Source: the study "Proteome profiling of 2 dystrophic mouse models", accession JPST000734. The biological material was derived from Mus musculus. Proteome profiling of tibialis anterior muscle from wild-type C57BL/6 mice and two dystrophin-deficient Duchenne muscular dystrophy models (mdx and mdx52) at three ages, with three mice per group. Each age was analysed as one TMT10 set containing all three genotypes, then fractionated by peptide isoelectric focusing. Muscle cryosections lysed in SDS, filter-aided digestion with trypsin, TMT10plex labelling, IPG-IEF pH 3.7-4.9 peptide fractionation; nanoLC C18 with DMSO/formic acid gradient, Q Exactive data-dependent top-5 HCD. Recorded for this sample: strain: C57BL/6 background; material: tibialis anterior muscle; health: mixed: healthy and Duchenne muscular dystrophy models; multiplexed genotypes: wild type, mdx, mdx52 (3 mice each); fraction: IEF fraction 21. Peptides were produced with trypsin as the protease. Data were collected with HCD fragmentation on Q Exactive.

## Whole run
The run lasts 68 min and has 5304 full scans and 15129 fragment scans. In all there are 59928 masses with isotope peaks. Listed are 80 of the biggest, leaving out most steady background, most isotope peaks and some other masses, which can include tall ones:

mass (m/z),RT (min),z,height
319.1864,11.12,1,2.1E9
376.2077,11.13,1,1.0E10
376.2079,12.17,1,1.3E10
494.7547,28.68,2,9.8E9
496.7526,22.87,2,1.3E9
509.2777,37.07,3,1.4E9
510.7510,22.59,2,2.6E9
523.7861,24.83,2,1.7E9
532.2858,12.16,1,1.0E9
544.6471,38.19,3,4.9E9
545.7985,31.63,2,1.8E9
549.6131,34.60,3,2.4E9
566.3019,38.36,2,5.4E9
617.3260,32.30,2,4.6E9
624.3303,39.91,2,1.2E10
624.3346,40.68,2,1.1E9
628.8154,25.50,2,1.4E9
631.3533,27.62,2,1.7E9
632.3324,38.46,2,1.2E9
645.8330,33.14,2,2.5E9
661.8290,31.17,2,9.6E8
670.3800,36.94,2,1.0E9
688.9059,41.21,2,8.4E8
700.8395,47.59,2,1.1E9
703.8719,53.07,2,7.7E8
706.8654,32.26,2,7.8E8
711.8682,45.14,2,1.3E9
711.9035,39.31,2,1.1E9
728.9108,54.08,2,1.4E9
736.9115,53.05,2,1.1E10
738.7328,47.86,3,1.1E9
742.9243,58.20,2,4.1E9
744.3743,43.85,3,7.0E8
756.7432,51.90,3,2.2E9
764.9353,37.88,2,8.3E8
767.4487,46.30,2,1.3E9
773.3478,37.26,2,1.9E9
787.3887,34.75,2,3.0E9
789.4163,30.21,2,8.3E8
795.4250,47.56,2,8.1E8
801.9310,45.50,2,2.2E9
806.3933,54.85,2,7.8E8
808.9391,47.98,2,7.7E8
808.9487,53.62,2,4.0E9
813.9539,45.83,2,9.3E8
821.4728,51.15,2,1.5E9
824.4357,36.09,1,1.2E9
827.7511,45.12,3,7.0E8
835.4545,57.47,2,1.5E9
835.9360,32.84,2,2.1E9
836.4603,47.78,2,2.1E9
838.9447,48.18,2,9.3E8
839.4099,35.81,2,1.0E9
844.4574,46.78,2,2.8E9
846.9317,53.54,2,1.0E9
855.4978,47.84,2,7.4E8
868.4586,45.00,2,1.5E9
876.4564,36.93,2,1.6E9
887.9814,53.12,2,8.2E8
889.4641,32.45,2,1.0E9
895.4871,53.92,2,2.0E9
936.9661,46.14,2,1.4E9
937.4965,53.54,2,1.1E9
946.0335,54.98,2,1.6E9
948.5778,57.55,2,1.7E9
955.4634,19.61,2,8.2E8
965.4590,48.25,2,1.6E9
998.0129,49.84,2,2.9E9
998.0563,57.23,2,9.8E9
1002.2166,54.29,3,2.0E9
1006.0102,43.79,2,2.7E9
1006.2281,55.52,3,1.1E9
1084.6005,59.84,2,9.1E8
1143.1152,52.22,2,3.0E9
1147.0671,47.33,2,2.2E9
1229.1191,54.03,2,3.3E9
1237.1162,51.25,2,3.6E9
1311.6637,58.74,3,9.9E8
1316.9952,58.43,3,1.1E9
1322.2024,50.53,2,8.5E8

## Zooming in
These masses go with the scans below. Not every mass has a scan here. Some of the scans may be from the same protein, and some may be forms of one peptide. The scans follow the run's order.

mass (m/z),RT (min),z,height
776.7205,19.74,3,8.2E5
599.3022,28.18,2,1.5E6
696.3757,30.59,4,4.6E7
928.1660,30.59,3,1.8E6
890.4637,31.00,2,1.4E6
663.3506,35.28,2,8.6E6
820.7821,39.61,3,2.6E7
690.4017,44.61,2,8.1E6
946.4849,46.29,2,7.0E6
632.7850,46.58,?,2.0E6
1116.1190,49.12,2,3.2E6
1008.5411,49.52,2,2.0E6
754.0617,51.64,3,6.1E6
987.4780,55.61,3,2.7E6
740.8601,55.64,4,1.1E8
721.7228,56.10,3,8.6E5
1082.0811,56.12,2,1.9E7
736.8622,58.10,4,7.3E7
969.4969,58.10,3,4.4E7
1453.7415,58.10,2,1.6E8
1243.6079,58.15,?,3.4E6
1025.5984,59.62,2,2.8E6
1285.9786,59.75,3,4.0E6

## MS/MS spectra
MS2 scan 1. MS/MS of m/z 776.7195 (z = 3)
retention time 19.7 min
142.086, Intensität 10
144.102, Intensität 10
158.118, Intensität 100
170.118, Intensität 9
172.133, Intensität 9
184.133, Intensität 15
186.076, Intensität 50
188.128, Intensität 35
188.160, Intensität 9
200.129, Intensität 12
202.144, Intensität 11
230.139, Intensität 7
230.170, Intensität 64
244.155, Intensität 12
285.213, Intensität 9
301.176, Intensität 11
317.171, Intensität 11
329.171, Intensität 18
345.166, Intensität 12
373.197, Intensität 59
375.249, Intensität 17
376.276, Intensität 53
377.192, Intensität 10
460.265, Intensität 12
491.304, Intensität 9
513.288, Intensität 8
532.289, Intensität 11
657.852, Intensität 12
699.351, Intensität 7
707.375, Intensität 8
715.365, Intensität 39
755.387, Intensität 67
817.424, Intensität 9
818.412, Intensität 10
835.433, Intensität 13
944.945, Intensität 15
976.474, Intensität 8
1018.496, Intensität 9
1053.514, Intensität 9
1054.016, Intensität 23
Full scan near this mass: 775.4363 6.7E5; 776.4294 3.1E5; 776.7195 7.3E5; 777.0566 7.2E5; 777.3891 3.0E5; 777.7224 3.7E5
Fragment annotation:
* 376.276 = y1 +K[TMT6plex]
* 491.304 = y2 +D
* 707.375 = y4 +SE
* 835.433 = y5 +Q
* 976.474 = y13++
* 817.424 = y5-H2O
* 818.412 = y5-NH3
* 513.288 = b3-CH4SO
* 699.351 = b5-CH4SO
* 755.387 = parent-CH4SO+++
* 230.170 = tag ion
Putative IDs:
1. [TMT6plex]-M[Oxidation]AEGEEK[TMT6plex]EDQSEDK[TMT6plex] [good]
Source protein: Transforming growth factor beta-1-induced transcript 1 protein (Tgfb1i1, Q62219)

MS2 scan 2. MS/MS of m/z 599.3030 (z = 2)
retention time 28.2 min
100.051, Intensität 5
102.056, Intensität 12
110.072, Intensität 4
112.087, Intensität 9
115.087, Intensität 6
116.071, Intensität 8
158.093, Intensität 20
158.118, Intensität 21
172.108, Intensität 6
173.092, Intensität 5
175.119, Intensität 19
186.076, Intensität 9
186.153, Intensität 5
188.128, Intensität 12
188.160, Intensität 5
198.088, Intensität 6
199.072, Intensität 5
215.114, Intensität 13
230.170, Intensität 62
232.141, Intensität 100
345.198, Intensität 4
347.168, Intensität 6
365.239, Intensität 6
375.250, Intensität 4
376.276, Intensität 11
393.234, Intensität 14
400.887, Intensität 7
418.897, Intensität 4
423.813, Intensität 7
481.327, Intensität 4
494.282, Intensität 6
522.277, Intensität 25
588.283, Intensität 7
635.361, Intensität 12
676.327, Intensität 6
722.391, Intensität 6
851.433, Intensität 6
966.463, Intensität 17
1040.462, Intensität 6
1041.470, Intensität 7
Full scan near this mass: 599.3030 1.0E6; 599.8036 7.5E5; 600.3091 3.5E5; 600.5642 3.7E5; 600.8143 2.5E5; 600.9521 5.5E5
Fragment annotation:
* 175.119 = y1 +R
* 232.141 = y2 +G
* 347.168 = y3 +D
* 676.327 = y6 +LSE
* 393.234 = b1 +[TMT6plex]-Y
* 522.277 = b2 +E
* 635.361 = b3 +L
* 722.391 = b4 +S
* 851.433 = b5 +E
* 966.463 = b6 +D
* 158.093 = y1-NH3
* 215.114 = y2-NH3
* 365.239 = a1
* 494.282 = a2
* 102.056 = Imm-E
* 112.087 = Imm-R-NH3
* 230.170 = tag ion
Putative IDs:
1. [TMT6plex]-YELSEDGR [firm]
Source protein: Inactive phospholipase C-like protein 1 (Plcl1, Q3USB7)

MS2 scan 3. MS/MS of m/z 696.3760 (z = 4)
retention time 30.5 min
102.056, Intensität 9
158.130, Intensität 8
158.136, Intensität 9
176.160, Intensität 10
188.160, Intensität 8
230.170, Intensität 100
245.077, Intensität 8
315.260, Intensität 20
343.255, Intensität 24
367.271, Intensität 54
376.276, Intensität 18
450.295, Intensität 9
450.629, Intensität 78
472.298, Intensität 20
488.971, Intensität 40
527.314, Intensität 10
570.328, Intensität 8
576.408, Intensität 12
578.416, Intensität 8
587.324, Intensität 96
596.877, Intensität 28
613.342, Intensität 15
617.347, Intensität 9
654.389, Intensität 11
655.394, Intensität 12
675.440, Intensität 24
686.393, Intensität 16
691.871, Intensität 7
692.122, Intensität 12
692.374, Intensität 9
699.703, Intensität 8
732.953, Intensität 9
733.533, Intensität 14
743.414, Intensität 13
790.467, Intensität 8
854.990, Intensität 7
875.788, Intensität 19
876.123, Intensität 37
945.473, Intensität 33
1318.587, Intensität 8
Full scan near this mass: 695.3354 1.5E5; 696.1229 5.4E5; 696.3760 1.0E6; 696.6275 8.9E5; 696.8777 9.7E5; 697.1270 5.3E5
Fragment annotation:
* 376.276 = y1 +K[TMT6plex]
* 733.533 = y2 +K[TMT6plex]
* 367.271 = y2++
* 675.440 = y6++
* 450.629 = y6+++
* 732.953 = y7++ +D
* 488.971 = y7+++
* 790.467 = y8++ +D
* 527.314 = y8+++
* 854.990 = y9++ +E
* 570.328 = y9+++
* 613.342 = y10+++ +E
* 699.703 = y13+++ +GSD
* 343.255 = b1 +[TMT6plex]-I
* 472.298 = b2 +E
* 587.324 = b3 +D
* 686.393 = b4 +V
* 743.414 = b5 +G
* 945.473 = b7 +SD
* 1318.587 = b10 +EED
* 315.260 = a1
* 691.871 = parent-H2O++++
* 692.122 = parent-NH3++++
* 245.077 = internal ED
* 617.347 = internal DSGK[TMT6plex]
* 102.056 = Imm-E
* 230.170 = tag ion
* 692.374 = parent-NH3++++ 13C
Putative IDs:
1. [TMT6plex]-IEDVGSDEEDDSGK[TMT6plex]DK[TMT6plex]K[TMT6plex] [firm]
Source protein: Heat shock protein HSP 90-beta (Hsp90ab1, P11499)

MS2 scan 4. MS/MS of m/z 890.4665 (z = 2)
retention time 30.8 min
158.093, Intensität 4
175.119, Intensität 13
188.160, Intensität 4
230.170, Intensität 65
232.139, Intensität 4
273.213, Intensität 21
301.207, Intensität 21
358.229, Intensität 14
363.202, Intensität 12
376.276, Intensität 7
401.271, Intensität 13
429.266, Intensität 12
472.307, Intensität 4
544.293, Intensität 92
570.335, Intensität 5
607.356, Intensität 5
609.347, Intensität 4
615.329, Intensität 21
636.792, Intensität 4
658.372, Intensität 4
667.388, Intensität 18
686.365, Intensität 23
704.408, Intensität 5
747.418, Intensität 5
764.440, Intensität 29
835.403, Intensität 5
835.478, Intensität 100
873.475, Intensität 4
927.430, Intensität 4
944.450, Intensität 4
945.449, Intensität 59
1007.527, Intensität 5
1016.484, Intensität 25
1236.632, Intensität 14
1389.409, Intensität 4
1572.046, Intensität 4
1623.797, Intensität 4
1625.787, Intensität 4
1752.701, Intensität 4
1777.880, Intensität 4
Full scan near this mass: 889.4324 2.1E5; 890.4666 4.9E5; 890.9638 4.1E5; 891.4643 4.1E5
Fragment annotation:
* 175.119 = y1 +R
* 232.139 = y2 +G
* 570.335 = y6
* 667.388 = y7 +P
* 764.440 = y8 +P
* 835.478 = y9 +A
* 1007.527 = y11 +GD
* 1236.632 = y14 +AAS
* 301.207 = b1 +[TMT6plex]-A
* 358.229 = b2 +G
* 429.266 = b3 +A
* 544.293 = b4 +D
* 615.329 = b5 +A
* 686.365 = b6 +A
* 945.449 = b9 +SGD
* 1016.484 = b10 +A
* 158.093 = y1-NH3
* 747.418 = y8-NH3
* 927.430 = b9-H2O
* 273.213 = a1
* 401.271 = a3
* 658.372 = a6
* 363.202 = internal APPP
* 230.170 = tag ion
Putative IDs:
1. [TMT6plex]-AGADAASGDAPPPALGGR [firm]
Source protein: Inactive phospholipase C-like protein 1 (Plcl1, Q3USB7)

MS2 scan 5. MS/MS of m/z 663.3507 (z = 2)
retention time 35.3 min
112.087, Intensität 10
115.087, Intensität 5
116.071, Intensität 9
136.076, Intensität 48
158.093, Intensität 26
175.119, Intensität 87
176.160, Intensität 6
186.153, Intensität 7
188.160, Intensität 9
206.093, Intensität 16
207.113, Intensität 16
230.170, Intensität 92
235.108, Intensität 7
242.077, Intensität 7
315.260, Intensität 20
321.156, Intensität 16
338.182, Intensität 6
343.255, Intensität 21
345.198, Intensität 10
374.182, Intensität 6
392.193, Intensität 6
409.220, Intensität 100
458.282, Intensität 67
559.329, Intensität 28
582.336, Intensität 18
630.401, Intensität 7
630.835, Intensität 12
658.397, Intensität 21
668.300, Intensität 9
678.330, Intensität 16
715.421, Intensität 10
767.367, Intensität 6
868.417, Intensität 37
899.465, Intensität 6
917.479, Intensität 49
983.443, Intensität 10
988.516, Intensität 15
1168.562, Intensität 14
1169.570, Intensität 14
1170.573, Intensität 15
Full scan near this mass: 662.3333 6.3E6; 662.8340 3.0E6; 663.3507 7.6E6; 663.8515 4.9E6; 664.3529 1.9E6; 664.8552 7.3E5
Fragment annotation:
* 175.119 = y1 +R
* 338.182 = y2 +Y
* 409.220 = y3 +A
* 668.300 = y6 +GSD
* 767.367 = y7 +V
* 868.417 = y8 +T
* 983.443 = y9 +D
* 343.255 = b1 +[TMT6plex]-L
* 458.282 = b2 +D
* 559.329 = b3 +T
* 658.397 = b4 +V
* 715.421 = b5 +G
* 917.479 = b7 +SD
* 988.516 = b8 +A
* 158.093 = y1-NH3
* 321.156 = y2-NH3
* 392.193 = y3-NH3
* 899.465 = b7-H2O
* 315.260 = a1
* 630.401 = a4
* 207.113 = internal AY-CO
* 235.108 = internal AY
* 112.087 = Imm-R-NH3
* 136.076 = Imm-Y
* 230.170 = tag ion
Putative IDs:
1. [TMT6plex]-LDTVGSDAYR [firm]
Source protein: Prostaglandin F2 receptor negative regulator (Ptgfrn, Q9WV91)

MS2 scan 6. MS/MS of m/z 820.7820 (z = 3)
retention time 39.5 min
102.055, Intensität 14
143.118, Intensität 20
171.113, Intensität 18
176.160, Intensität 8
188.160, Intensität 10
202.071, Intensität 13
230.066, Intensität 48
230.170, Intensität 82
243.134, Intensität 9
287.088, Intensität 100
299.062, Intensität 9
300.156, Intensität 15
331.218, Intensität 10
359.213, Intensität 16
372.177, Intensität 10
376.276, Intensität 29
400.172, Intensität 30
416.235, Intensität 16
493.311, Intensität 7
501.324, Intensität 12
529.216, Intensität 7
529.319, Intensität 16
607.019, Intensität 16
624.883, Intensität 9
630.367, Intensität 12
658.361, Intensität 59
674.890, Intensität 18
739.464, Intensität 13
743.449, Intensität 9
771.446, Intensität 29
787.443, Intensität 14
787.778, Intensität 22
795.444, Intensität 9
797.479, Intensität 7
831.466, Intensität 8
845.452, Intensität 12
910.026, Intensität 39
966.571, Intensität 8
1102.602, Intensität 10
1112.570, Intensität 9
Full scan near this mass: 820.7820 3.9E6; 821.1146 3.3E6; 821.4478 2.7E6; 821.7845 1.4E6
Fragment annotation:
* 376.276 = y1 +K[TMT6plex]
* 674.890 = y6++
* 845.452 = y9++ +PED
* 359.213 = b1 +[TMT6plex]-E
* 416.235 = b2 +G
* 529.319 = b3 +L
* 658.361 = b4 +E
* 771.446 = b5 +L
* 1112.570 = b8 +PED
* 331.218 = a1
* 501.324 = a3
* 630.367 = a4
* 743.449 = a5
* 300.156 = internal GLE
* 102.055 = Imm-E
* 230.170 = tag ion
Putative IDs:
1. [TMT6plex]-EGLELPEDEEEK[TMT6plex]K[Succinyl]K[TMT6plex] [fair]
Source protein: Heat shock protein HSP 90-beta (Hsp90ab1, P11499) (or a close relative), if the peptide is right

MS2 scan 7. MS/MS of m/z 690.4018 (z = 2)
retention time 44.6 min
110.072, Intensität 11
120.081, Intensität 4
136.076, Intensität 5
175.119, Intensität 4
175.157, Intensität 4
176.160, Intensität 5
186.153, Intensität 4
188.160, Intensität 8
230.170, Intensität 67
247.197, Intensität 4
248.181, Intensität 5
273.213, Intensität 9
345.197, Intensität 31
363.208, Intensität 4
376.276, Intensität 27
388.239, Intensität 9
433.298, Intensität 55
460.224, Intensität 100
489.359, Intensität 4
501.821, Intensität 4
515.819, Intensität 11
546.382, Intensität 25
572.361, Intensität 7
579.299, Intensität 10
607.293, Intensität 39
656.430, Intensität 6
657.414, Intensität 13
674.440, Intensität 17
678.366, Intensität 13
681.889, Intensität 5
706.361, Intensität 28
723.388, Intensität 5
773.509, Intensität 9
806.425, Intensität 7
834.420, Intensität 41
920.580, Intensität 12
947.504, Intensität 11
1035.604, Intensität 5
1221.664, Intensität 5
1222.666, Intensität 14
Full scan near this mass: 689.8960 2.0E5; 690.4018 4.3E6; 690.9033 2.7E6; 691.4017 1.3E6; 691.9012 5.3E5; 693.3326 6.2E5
Fragment annotation:
* 376.276 = y1 +K[TMT6plex]
* 433.298 = y2 +G
* 546.382 = y3 +I
* 674.440 = y4 +Q
* 773.509 = y5 +V
* 920.580 = y6 +F
* 1035.604 = y7 +D
* 345.197 = b1 +[TMT6plex]-D
* 460.224 = b2 +D
* 607.293 = b3 +F
* 706.361 = b4 +V
* 834.420 = b5 +Q
* 947.504 = b6 +I
* 656.430 = y4-H2O
* 657.414 = y4-NH3
* 579.299 = a3
* 678.366 = a4
* 806.425 = a5
* 681.889 = parent-NH3++
* 120.081 = Imm-F
* 230.170 = tag ion
Putative IDs:
1. [TMT6plex]-DDFVQIGK[TMT6plex] [firm]
Source protein: Nuclear pore membrane glycoprotein 210 (Nup210, Q9QY81)

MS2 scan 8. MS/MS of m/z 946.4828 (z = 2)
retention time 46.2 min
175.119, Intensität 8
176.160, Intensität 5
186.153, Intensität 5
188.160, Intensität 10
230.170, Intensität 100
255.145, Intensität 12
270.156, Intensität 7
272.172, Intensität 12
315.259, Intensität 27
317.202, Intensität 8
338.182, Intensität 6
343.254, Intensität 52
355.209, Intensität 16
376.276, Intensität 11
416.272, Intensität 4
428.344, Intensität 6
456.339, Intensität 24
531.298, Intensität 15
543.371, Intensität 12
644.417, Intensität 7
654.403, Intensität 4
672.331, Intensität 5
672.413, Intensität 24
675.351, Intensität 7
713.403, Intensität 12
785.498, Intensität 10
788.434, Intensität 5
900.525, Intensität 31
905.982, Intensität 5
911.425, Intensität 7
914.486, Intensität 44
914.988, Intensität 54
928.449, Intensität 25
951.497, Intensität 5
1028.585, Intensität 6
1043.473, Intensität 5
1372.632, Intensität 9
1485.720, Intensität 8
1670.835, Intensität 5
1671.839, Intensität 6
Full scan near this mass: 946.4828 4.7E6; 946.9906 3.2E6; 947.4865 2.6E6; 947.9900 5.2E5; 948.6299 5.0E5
Fragment annotation:
* 175.119 = y1 +R
* 272.172 = y2 +P
* 343.254 = b1 +[TMT6plex]-L
* 456.339 = b2 +L
* 543.371 = b3 +S
* 672.413 = b4 +E
* 785.498 = b5 +L
* 900.525 = b6 +D
* 1028.585 = b7 +Q
* 255.145 = y2-NH3
* 355.209 = y3-CH4SO
* 672.331 = y6-CH4SO
* 928.449 = y8-CH4SO
* 1043.473 = y9-CH4SO
* 1372.632 = y12-CH4SO
* 1485.720 = y13-CH4SO
* 654.403 = b4-H2O
* 315.259 = a1
* 428.344 = a2
* 644.417 = a4
* 914.486 = parent-CH4SO++
* 230.170 = tag ion
* 914.988 = parent-CH4SO++ 13C
Putative IDs:
1. [TMT6plex]-LLSELDQQSTEM[Oxidation]PR [firm]
Source protein: Double-stranded RNA-binding protein Staufen homolog 1 (Stau1, Q9Z108)
Apparently also in the isolation window: [TMT6plex]-SVDSGIYLDSSYK[TMT6plex]/2 at m/z 946.51, with y1 376.276, b2 416.272, b3 531.298, b5 675.351, y4 713.403, b6 788.434, b7 951.497

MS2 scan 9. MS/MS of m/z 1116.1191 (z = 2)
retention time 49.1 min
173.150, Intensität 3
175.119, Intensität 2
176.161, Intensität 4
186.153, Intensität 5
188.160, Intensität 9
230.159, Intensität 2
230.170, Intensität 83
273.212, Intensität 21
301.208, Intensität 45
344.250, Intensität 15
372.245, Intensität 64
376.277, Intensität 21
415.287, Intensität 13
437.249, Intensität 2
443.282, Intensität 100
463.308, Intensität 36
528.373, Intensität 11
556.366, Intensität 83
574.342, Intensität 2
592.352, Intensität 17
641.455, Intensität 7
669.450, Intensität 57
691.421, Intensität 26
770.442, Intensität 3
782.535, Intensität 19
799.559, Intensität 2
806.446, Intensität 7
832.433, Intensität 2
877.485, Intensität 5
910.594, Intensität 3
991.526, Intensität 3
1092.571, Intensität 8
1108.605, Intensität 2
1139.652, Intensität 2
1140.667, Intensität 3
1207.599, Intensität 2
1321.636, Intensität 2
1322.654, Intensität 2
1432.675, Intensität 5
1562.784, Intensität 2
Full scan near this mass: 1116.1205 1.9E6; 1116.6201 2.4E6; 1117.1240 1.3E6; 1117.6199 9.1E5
Fragment annotation:
* 376.277 = y1 +K[TMT6plex]
* 463.308 = y2 +S
* 592.352 = y3 +E
* 691.421 = y4 +V
* 806.446 = y5 +D
* 877.485 = y6 +A
* 991.526 = y7 +N
* 1092.571 = y8 +T
* 1207.599 = y9 +D
* 1321.636 = y10 +N
* 1562.784 = y12 +LQ
* 301.208 = b1 +[TMT6plex]-A
* 372.245 = b2 +A
* 443.282 = b3 +A
* 556.366 = b4 +L
* 669.450 = b5 +L
* 782.535 = b6 +L
* 910.594 = b7 +Q
* 574.342 = y3-H2O
* 1432.675 = y11-NH3
* 273.212 = a1
* 344.250 = a2
* 415.287 = a3
* 528.373 = a4
* 641.455 = a5
* 230.170 = tag ion
Putative IDs:
1. [TMT6plex]-AAALLLQNDTNADVESK[TMT6plex] [firm]
Source protein: Ankyrin-3 (Ank3, G5E8K5)

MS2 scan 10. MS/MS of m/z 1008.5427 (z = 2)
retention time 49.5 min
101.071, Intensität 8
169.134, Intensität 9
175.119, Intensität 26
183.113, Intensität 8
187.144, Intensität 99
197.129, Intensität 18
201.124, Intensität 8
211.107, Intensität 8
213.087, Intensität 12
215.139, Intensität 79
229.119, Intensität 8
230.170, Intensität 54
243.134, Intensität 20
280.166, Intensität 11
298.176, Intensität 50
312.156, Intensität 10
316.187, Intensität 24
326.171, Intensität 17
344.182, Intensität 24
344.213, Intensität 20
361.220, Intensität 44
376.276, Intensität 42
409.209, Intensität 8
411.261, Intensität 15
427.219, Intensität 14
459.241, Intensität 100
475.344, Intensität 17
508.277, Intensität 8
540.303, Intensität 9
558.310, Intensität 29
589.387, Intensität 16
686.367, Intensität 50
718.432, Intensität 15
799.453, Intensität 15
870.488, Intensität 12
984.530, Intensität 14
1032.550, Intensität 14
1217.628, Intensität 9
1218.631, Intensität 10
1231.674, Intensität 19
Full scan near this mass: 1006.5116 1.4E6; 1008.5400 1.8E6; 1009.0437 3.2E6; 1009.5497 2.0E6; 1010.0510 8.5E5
Fragment annotation:
* 175.119 = y1 +R
* 361.220 = y3 +SV
* 1032.550 = y9
* 1217.628 = y11 +AN
* 344.213 = b1 +[TMT6plex]-N
* 459.241 = b2 +D
* 558.310 = b3 +V
* 686.367 = b4 +Q
* 799.453 = b5 +I
* 870.488 = b6 +A
* 984.530 = b7 +N
* 540.303 = b3-H2O
* 101.071 = Imm-Q
* 230.170 = tag ion
* 1218.631 = y11 13C
Putative IDs:
1. [TMT6plex]-NDVQIANPAFIQDSVR [firm]
Source protein: Protein mono-ADP-ribosyltransferase PARP4 (Parp4, E9PYK3)

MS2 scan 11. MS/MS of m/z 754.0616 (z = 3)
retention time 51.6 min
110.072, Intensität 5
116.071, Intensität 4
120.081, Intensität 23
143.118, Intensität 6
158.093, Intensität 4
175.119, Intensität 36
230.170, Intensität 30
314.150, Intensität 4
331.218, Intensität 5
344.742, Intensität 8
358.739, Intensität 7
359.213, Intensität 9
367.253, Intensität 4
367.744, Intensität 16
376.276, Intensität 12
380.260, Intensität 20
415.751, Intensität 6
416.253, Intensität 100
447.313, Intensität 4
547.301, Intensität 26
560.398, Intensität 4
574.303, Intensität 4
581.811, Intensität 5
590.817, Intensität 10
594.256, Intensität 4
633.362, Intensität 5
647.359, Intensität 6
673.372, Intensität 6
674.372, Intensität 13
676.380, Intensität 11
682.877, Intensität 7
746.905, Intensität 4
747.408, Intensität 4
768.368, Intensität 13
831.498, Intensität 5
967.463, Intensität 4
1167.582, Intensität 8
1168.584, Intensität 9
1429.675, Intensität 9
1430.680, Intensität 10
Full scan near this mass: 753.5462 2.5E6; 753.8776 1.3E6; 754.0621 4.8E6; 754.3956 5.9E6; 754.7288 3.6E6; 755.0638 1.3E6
Fragment annotation:
* 175.119 = y1 +R
* 768.368 = y6
* 967.463 = y8 +AQ
* 1167.582 = y10 +SL
* 1429.675 = y12 +FD
* 359.213 = b1 +[TMT6plex]-E
* 358.739 = b2++ +K[TMT6plex]
* 831.498 = b3 +D
* 416.253 = b3++
* 547.301 = b5++ +FD
* 590.817 = b6++ +S
* 647.359 = b7++ +L
* 682.877 = b8++ +A
* 746.905 = b9++ +Q
* 158.093 = y1-NH3
* 581.811 = b6-H2O++
* 331.218 = a1
* 594.256 = internal PSFFD
* 120.081 = Imm-F
* 230.170 = tag ion
* 747.408 = b9++ 13C
* 1168.584 = y10 13C
* 1430.680 = y12 13C
Putative IDs:
1. [TMT6plex]-EK[TMT6plex]DFDSLAQPSFFDR [firm]
Source protein: Collagen alpha-2(VI) chain (Col6a2, Q02788)

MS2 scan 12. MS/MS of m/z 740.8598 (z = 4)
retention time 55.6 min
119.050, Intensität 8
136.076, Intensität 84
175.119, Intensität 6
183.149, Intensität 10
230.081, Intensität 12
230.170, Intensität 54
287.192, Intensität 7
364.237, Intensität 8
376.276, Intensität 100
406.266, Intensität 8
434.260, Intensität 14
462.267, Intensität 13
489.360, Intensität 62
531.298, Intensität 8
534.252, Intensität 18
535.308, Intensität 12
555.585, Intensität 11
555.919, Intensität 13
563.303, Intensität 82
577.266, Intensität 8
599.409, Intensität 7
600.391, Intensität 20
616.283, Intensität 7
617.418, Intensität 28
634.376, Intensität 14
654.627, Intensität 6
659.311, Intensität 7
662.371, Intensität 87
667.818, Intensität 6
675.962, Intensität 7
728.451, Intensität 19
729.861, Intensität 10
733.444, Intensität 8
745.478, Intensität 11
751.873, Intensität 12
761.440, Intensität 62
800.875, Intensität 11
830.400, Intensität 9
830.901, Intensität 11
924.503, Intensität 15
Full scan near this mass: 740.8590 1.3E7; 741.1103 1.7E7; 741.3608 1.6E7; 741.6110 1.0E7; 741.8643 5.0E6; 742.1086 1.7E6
Fragment annotation:
* 376.276 = y1 +K[TMT6plex]
* 489.360 = y2 +L
* 617.418 = y3 +Q
* 745.478 = y4 +Q
* 667.818 = y8++
* 830.400 = y11++ +PID
* 287.192 = b1 +[TMT6plex]-G
* 434.260 = b2 +F
* 563.303 = b3 +E
* 662.371 = b4 +V
* 761.440 = b5 +V
* 924.503 = b6 +Y
* 599.409 = y3-H2O
* 600.391 = y3-NH3
* 728.451 = y4-NH3
* 659.311 = y8-NH3++
* 406.266 = a2
* 535.308 = a3
* 634.376 = a4
* 733.444 = a5
* 136.076 = Imm-Y
* 230.170 = tag ion
* 830.901 = y11++ 13C
Putative IDs:
1. [TMT6plex]-GFEVVYM[Oxidation]TEPIDEYC[Carbamidomethyl]VQQLK[TMT6plex], carrying a calcium ion in place of two protons (+37.947 Da) at an undetermined site [good]
Source protein: Heat shock protein HSP 90-beta (Hsp90ab1, P11499)

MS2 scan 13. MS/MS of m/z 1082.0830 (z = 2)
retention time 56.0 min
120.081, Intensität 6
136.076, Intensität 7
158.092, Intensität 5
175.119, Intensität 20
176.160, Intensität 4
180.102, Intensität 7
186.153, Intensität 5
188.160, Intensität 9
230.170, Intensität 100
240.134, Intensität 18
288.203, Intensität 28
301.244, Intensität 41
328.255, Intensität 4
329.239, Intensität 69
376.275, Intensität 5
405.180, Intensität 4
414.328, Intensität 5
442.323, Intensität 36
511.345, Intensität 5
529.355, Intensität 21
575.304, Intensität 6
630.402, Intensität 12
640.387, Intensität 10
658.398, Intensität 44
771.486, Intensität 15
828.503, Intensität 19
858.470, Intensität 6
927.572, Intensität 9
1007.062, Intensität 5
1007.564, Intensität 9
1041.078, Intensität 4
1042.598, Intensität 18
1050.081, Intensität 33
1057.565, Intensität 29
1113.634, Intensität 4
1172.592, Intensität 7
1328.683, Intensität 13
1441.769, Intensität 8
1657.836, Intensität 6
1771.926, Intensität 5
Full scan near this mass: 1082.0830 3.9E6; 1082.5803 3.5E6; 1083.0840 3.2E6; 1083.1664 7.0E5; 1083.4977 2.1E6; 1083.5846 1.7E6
Fragment annotation:
* 175.119 = y1 +R
* 288.203 = y2 +I
* 329.239 = b1 +[TMT6plex]-V
* 442.323 = b2 +L
* 529.355 = b3 +S
* 658.398 = b4 +E
* 771.486 = b5 +L
* 828.503 = b6 +G
* 927.572 = b7 +V
* 1042.598 = b8 +D
* 1113.634 = b9 +A
* 158.092 = y1-NH3
* 858.470 = y8-CH4SO
* 1057.565 = y10-CH4SO
* 1172.592 = y11-CH4SO
* 1328.683 = y13-CH4SO
* 1441.769 = y14-CH4SO
* 1657.836 = y16-CH4SO
* 511.345 = b3-H2O
* 640.387 = b4-H2O
* 301.244 = a1
* 414.328 = a2
* 630.402 = a4
* 1050.081 = parent-CH4SO++
* 230.170 = tag ion
Putative IDs:
1. [TMT6plex]-VLSELGVDAQSLSAM[Oxidation]EIR [firm]
Source protein: Isoleucine--tRNA ligase, mitochondrial (Iars2, Q8BIJ6)

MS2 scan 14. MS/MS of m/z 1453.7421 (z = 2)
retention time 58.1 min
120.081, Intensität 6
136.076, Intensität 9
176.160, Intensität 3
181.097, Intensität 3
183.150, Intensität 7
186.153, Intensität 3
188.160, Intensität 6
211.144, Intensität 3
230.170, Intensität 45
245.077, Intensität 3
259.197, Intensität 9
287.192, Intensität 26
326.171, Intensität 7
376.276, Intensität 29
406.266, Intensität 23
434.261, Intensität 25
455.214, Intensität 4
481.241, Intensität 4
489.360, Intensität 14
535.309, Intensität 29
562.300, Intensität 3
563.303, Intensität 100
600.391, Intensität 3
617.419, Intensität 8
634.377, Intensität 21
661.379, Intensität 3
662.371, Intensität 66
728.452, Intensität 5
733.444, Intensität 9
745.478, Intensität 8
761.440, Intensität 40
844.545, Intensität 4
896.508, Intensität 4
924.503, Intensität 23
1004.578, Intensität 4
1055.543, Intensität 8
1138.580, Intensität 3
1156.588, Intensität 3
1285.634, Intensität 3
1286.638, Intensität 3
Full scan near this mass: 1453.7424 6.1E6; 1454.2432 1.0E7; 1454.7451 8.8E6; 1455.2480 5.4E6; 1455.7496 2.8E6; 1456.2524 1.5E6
Compared with scan 12, the neutral mass is about 53.94 Da lighter. Recurring here: scan 12's b3, b4, b5, b6, y1, y2, y3 and y4.
Fragment annotation:
* 376.276 = y1 +K[TMT6plex]
* 489.360 = y2 +L
* 617.419 = y3 +Q
* 745.478 = y4 +Q
* 844.545 = y5 +V
* 1004.578 = y6 +C[Carbamidomethyl]
* 287.192 = b1 +[TMT6plex]-G
* 434.261 = b2 +F
* 563.303 = b3 +E
* 662.371 = b4 +V
* 761.440 = b5 +V
* 924.503 = b6 +Y
* 1055.543 = b7 +M
* 1156.588 = b8 +T
* 1285.634 = b9 +E
* 600.391 = y3-NH3
* 728.452 = y4-NH3
* 1138.580 = b8-H2O
* 259.197 = a1
* 406.266 = a2
* 535.309 = a3
* 634.377 = a4
* 733.444 = a5
* 896.508 = a6
* 183.150 = internal PI-CO
* 211.144 = internal PI
* 245.077 = internal DE
* 326.171 = internal PID
* 455.214 = internal EPID
* 120.081 = Imm-F
* 136.076 = Imm-Y
* 230.170 = tag ion
* 1286.638 = b9 13C
Putative IDs:
1. [TMT6plex]-GFEVVYMTEPIDEYC[Carbamidomethyl]VQQLK[TMT6plex] [firm]
Source protein: Heat shock protein HSP 90-beta (Hsp90ab1, P11499)

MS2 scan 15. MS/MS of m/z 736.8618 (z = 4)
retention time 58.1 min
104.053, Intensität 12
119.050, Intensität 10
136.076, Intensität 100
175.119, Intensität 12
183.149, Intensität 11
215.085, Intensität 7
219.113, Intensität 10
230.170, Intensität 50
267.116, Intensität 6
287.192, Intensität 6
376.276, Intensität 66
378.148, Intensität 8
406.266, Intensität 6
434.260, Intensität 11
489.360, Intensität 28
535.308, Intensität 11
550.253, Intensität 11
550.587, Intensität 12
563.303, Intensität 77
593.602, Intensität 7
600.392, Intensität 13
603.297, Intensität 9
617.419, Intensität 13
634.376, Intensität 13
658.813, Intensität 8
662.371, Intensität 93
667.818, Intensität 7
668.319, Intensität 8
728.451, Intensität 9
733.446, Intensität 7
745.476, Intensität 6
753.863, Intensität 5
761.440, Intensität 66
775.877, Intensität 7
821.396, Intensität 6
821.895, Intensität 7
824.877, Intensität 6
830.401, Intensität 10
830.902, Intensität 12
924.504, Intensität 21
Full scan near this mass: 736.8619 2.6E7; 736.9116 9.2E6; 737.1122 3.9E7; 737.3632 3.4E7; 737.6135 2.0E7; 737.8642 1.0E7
Relative to scan 12, the neutral mass is about 15.99 Da lighter. Recurring here: that scan's b5, b6, y1, y2, y3, y4, y8++ and y11++.
Fragment annotation:
* 376.276 = y1 +K[TMT6plex]
* 489.360 = y2 +L
* 617.419 = y3 +Q
* 745.476 = y4 +Q
* 667.818 = y8++
* 830.401 = y11++ +PID
* 287.192 = b1 +[TMT6plex]-G
* 434.260 = b2 +F
* 563.303 = b3 +E
* 662.371 = b4 +V
* 761.440 = b5 +V
* 924.504 = b6 +Y
* 600.392 = y3-NH3
* 728.451 = y4-NH3
* 658.813 = y8-H2O++
* 821.396 = y11-H2O++
* 821.895 = y11-NH3++
* 406.266 = a2
* 535.308 = a3
* 634.376 = a4
* 733.446 = a5
* 104.053 = Imm-M
* 136.076 = Imm-Y
* 230.170 = tag ion
* 668.319 = y8++ 13C
* 830.902 = y11++ 13C
Putative IDs:
1. [TMT6plex]-GFEVVYMTEPIDEYC[Carbamidomethyl]VQQLK[TMT6plex], carrying a calcium ion in place of two protons (+37.947 Da) at an undetermined site [good]
Source protein: Heat shock protein HSP 90-beta (Hsp90ab1, P11499)

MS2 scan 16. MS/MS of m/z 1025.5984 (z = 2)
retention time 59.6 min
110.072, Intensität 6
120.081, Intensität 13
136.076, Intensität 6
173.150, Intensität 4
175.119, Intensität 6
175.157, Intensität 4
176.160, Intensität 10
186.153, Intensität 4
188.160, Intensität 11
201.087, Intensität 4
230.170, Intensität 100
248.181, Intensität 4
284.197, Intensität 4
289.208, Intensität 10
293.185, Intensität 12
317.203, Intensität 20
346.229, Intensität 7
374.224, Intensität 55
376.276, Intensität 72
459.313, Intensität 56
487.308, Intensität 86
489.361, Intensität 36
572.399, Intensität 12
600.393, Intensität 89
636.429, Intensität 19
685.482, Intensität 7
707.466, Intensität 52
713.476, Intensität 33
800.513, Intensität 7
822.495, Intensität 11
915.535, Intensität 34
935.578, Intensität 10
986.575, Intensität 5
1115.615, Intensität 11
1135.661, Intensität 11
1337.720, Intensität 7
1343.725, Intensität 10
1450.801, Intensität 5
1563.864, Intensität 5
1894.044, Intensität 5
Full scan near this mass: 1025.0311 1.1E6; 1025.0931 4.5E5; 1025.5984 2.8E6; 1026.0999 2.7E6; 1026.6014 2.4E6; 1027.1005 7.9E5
Fragment annotation:
* 376.276 = y1 +K[TMT6plex]
* 489.361 = y2 +L
* 636.429 = y3 +F
* 707.466 = y4 +A
* 822.495 = y5 +D
* 935.578 = y6 +L
* 1135.661 = y8 +AE
* 1337.720 = y10 +SD
* 1450.801 = y11 +I
* 317.203 = b1 +[TMT6plex]-S
* 374.224 = b2 +G
* 487.308 = b3 +I
* 600.393 = b4 +L
* 713.476 = b5 +I
* 800.513 = b6 +S
* 915.535 = b7 +D
* 986.575 = b8 +A
* 1115.615 = b9 +E
* 1343.725 = b11 +LD
* 289.208 = a1
* 346.229 = a2
* 459.313 = a3
* 572.399 = a4
* 685.482 = a5
* 201.087 = internal AE
* 284.197 = internal GIL
* 120.081 = Imm-F
* 230.170 = tag ion
Putative IDs:
1. [TMT6plex]-SGILISDAELDAFLK[TMT6plex] [firm]
Source protein: Zinc finger FYVE domain-containing protein 16 (Zfyve16, Q80U44)

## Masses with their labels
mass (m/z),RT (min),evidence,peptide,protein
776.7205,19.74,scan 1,[TMT6plex]-M[Oxidation]AEGEEK[TMT6plex]EDQSEDK[TMT6plex],Tgfb1i1
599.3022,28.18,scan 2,[TMT6plex]-YELSEDGR,Plcl1
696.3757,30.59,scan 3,[TMT6plex]-IEDVGSDEEDDSGK[TMT6plex]DK[TMT6plex]K[TMT6plex],Hsp90ab1
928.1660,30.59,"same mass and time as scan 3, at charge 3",[TMT6plex]-IEDVGSDEEDDSGK[TMT6plex]DK[TMT6plex]K[TMT6plex],Hsp90ab1
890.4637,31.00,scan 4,[TMT6plex]-AGADAASGDAPPPALGGR,Plcl1
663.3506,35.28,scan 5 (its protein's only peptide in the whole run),[TMT6plex]-LDTVGSDAYR,Ptgfrn (rests on one peptide)
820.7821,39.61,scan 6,[TMT6plex]-EGLELPEDEEEK[TMT6plex]K[Succinyl]K[TMT6plex] (uncertain),"Hsp90ab1 (or a close relative), if the peptide is right"
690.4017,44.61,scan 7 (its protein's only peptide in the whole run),[TMT6plex]-DDFVQIGK[TMT6plex],Nup210 (rests on one peptide)
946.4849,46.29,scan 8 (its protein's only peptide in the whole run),[TMT6plex]-LLSELDQQSTEM[Oxidation]PR,Stau1 (rests on one peptide)
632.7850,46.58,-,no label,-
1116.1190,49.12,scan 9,[TMT6plex]-AAALLLQNDTNADVESK[TMT6plex],Ank3
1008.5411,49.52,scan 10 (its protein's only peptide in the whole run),[TMT6plex]-NDVQIANPAFIQDSVR,Parp4 (rests on one peptide)
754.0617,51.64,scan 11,[TMT6plex]-EK[TMT6plex]DFDSLAQPSFFDR,Col6a2
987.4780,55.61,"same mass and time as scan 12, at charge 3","[TMT6plex]-GFEVVYM[Oxidation]TEPIDEYC[Carbamidomethyl]VQQLK[TMT6plex], carrying a calcium ion in place of two protons (+37.947 Da) at an undetermined site",Hsp90ab1
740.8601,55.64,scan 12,"[TMT6plex]-GFEVVYM[Oxidation]TEPIDEYC[Carbamidomethyl]VQQLK[TMT6plex] and a calcium ion in place of two protons (+37.947 Da), position not fixed by the fragments",Hsp90ab1
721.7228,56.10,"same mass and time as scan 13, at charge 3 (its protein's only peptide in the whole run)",[TMT6plex]-VLSELGVDAQSLSAM[Oxidation]EIR,Iars2 (rests on one peptide)
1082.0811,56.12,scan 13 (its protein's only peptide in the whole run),[TMT6plex]-VLSELGVDAQSLSAM[Oxidation]EIR,Iars2 (rests on one peptide)
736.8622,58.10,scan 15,[TMT6plex]-GFEVVYMTEPIDEYC[Carbamidomethyl]VQQLK[TMT6plex] with a calcium ion in place of two protons (+37.947 Da) (unlocalised),Hsp90ab1
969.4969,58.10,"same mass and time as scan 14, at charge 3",[TMT6plex]-GFEVVYMTEPIDEYC[Carbamidomethyl]VQQLK[TMT6plex],Hsp90ab1
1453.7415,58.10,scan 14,[TMT6plex]-GFEVVYMTEPIDEYC[Carbamidomethyl]VQQLK[TMT6plex],Hsp90ab1
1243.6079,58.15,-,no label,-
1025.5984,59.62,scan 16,[TMT6plex]-SGILISDAELDAFLK[TMT6plex],Zfyve16
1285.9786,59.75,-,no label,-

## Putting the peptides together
- Scans 2 and 4: 2 peptides of Inactive phospholipase C-like protein 1 (Plcl1, Q3USB7). These scans cover residues 25-42 and 361-368 of its 1096 residues.
- Scans 3, 12, 14 and 15: 2 peptides of Heat shock protein HSP 90-beta (Hsp90ab1, P11499). These scans cover residues 250-266 and 507-526 of its 724 residues. Scan 6 may belong here too.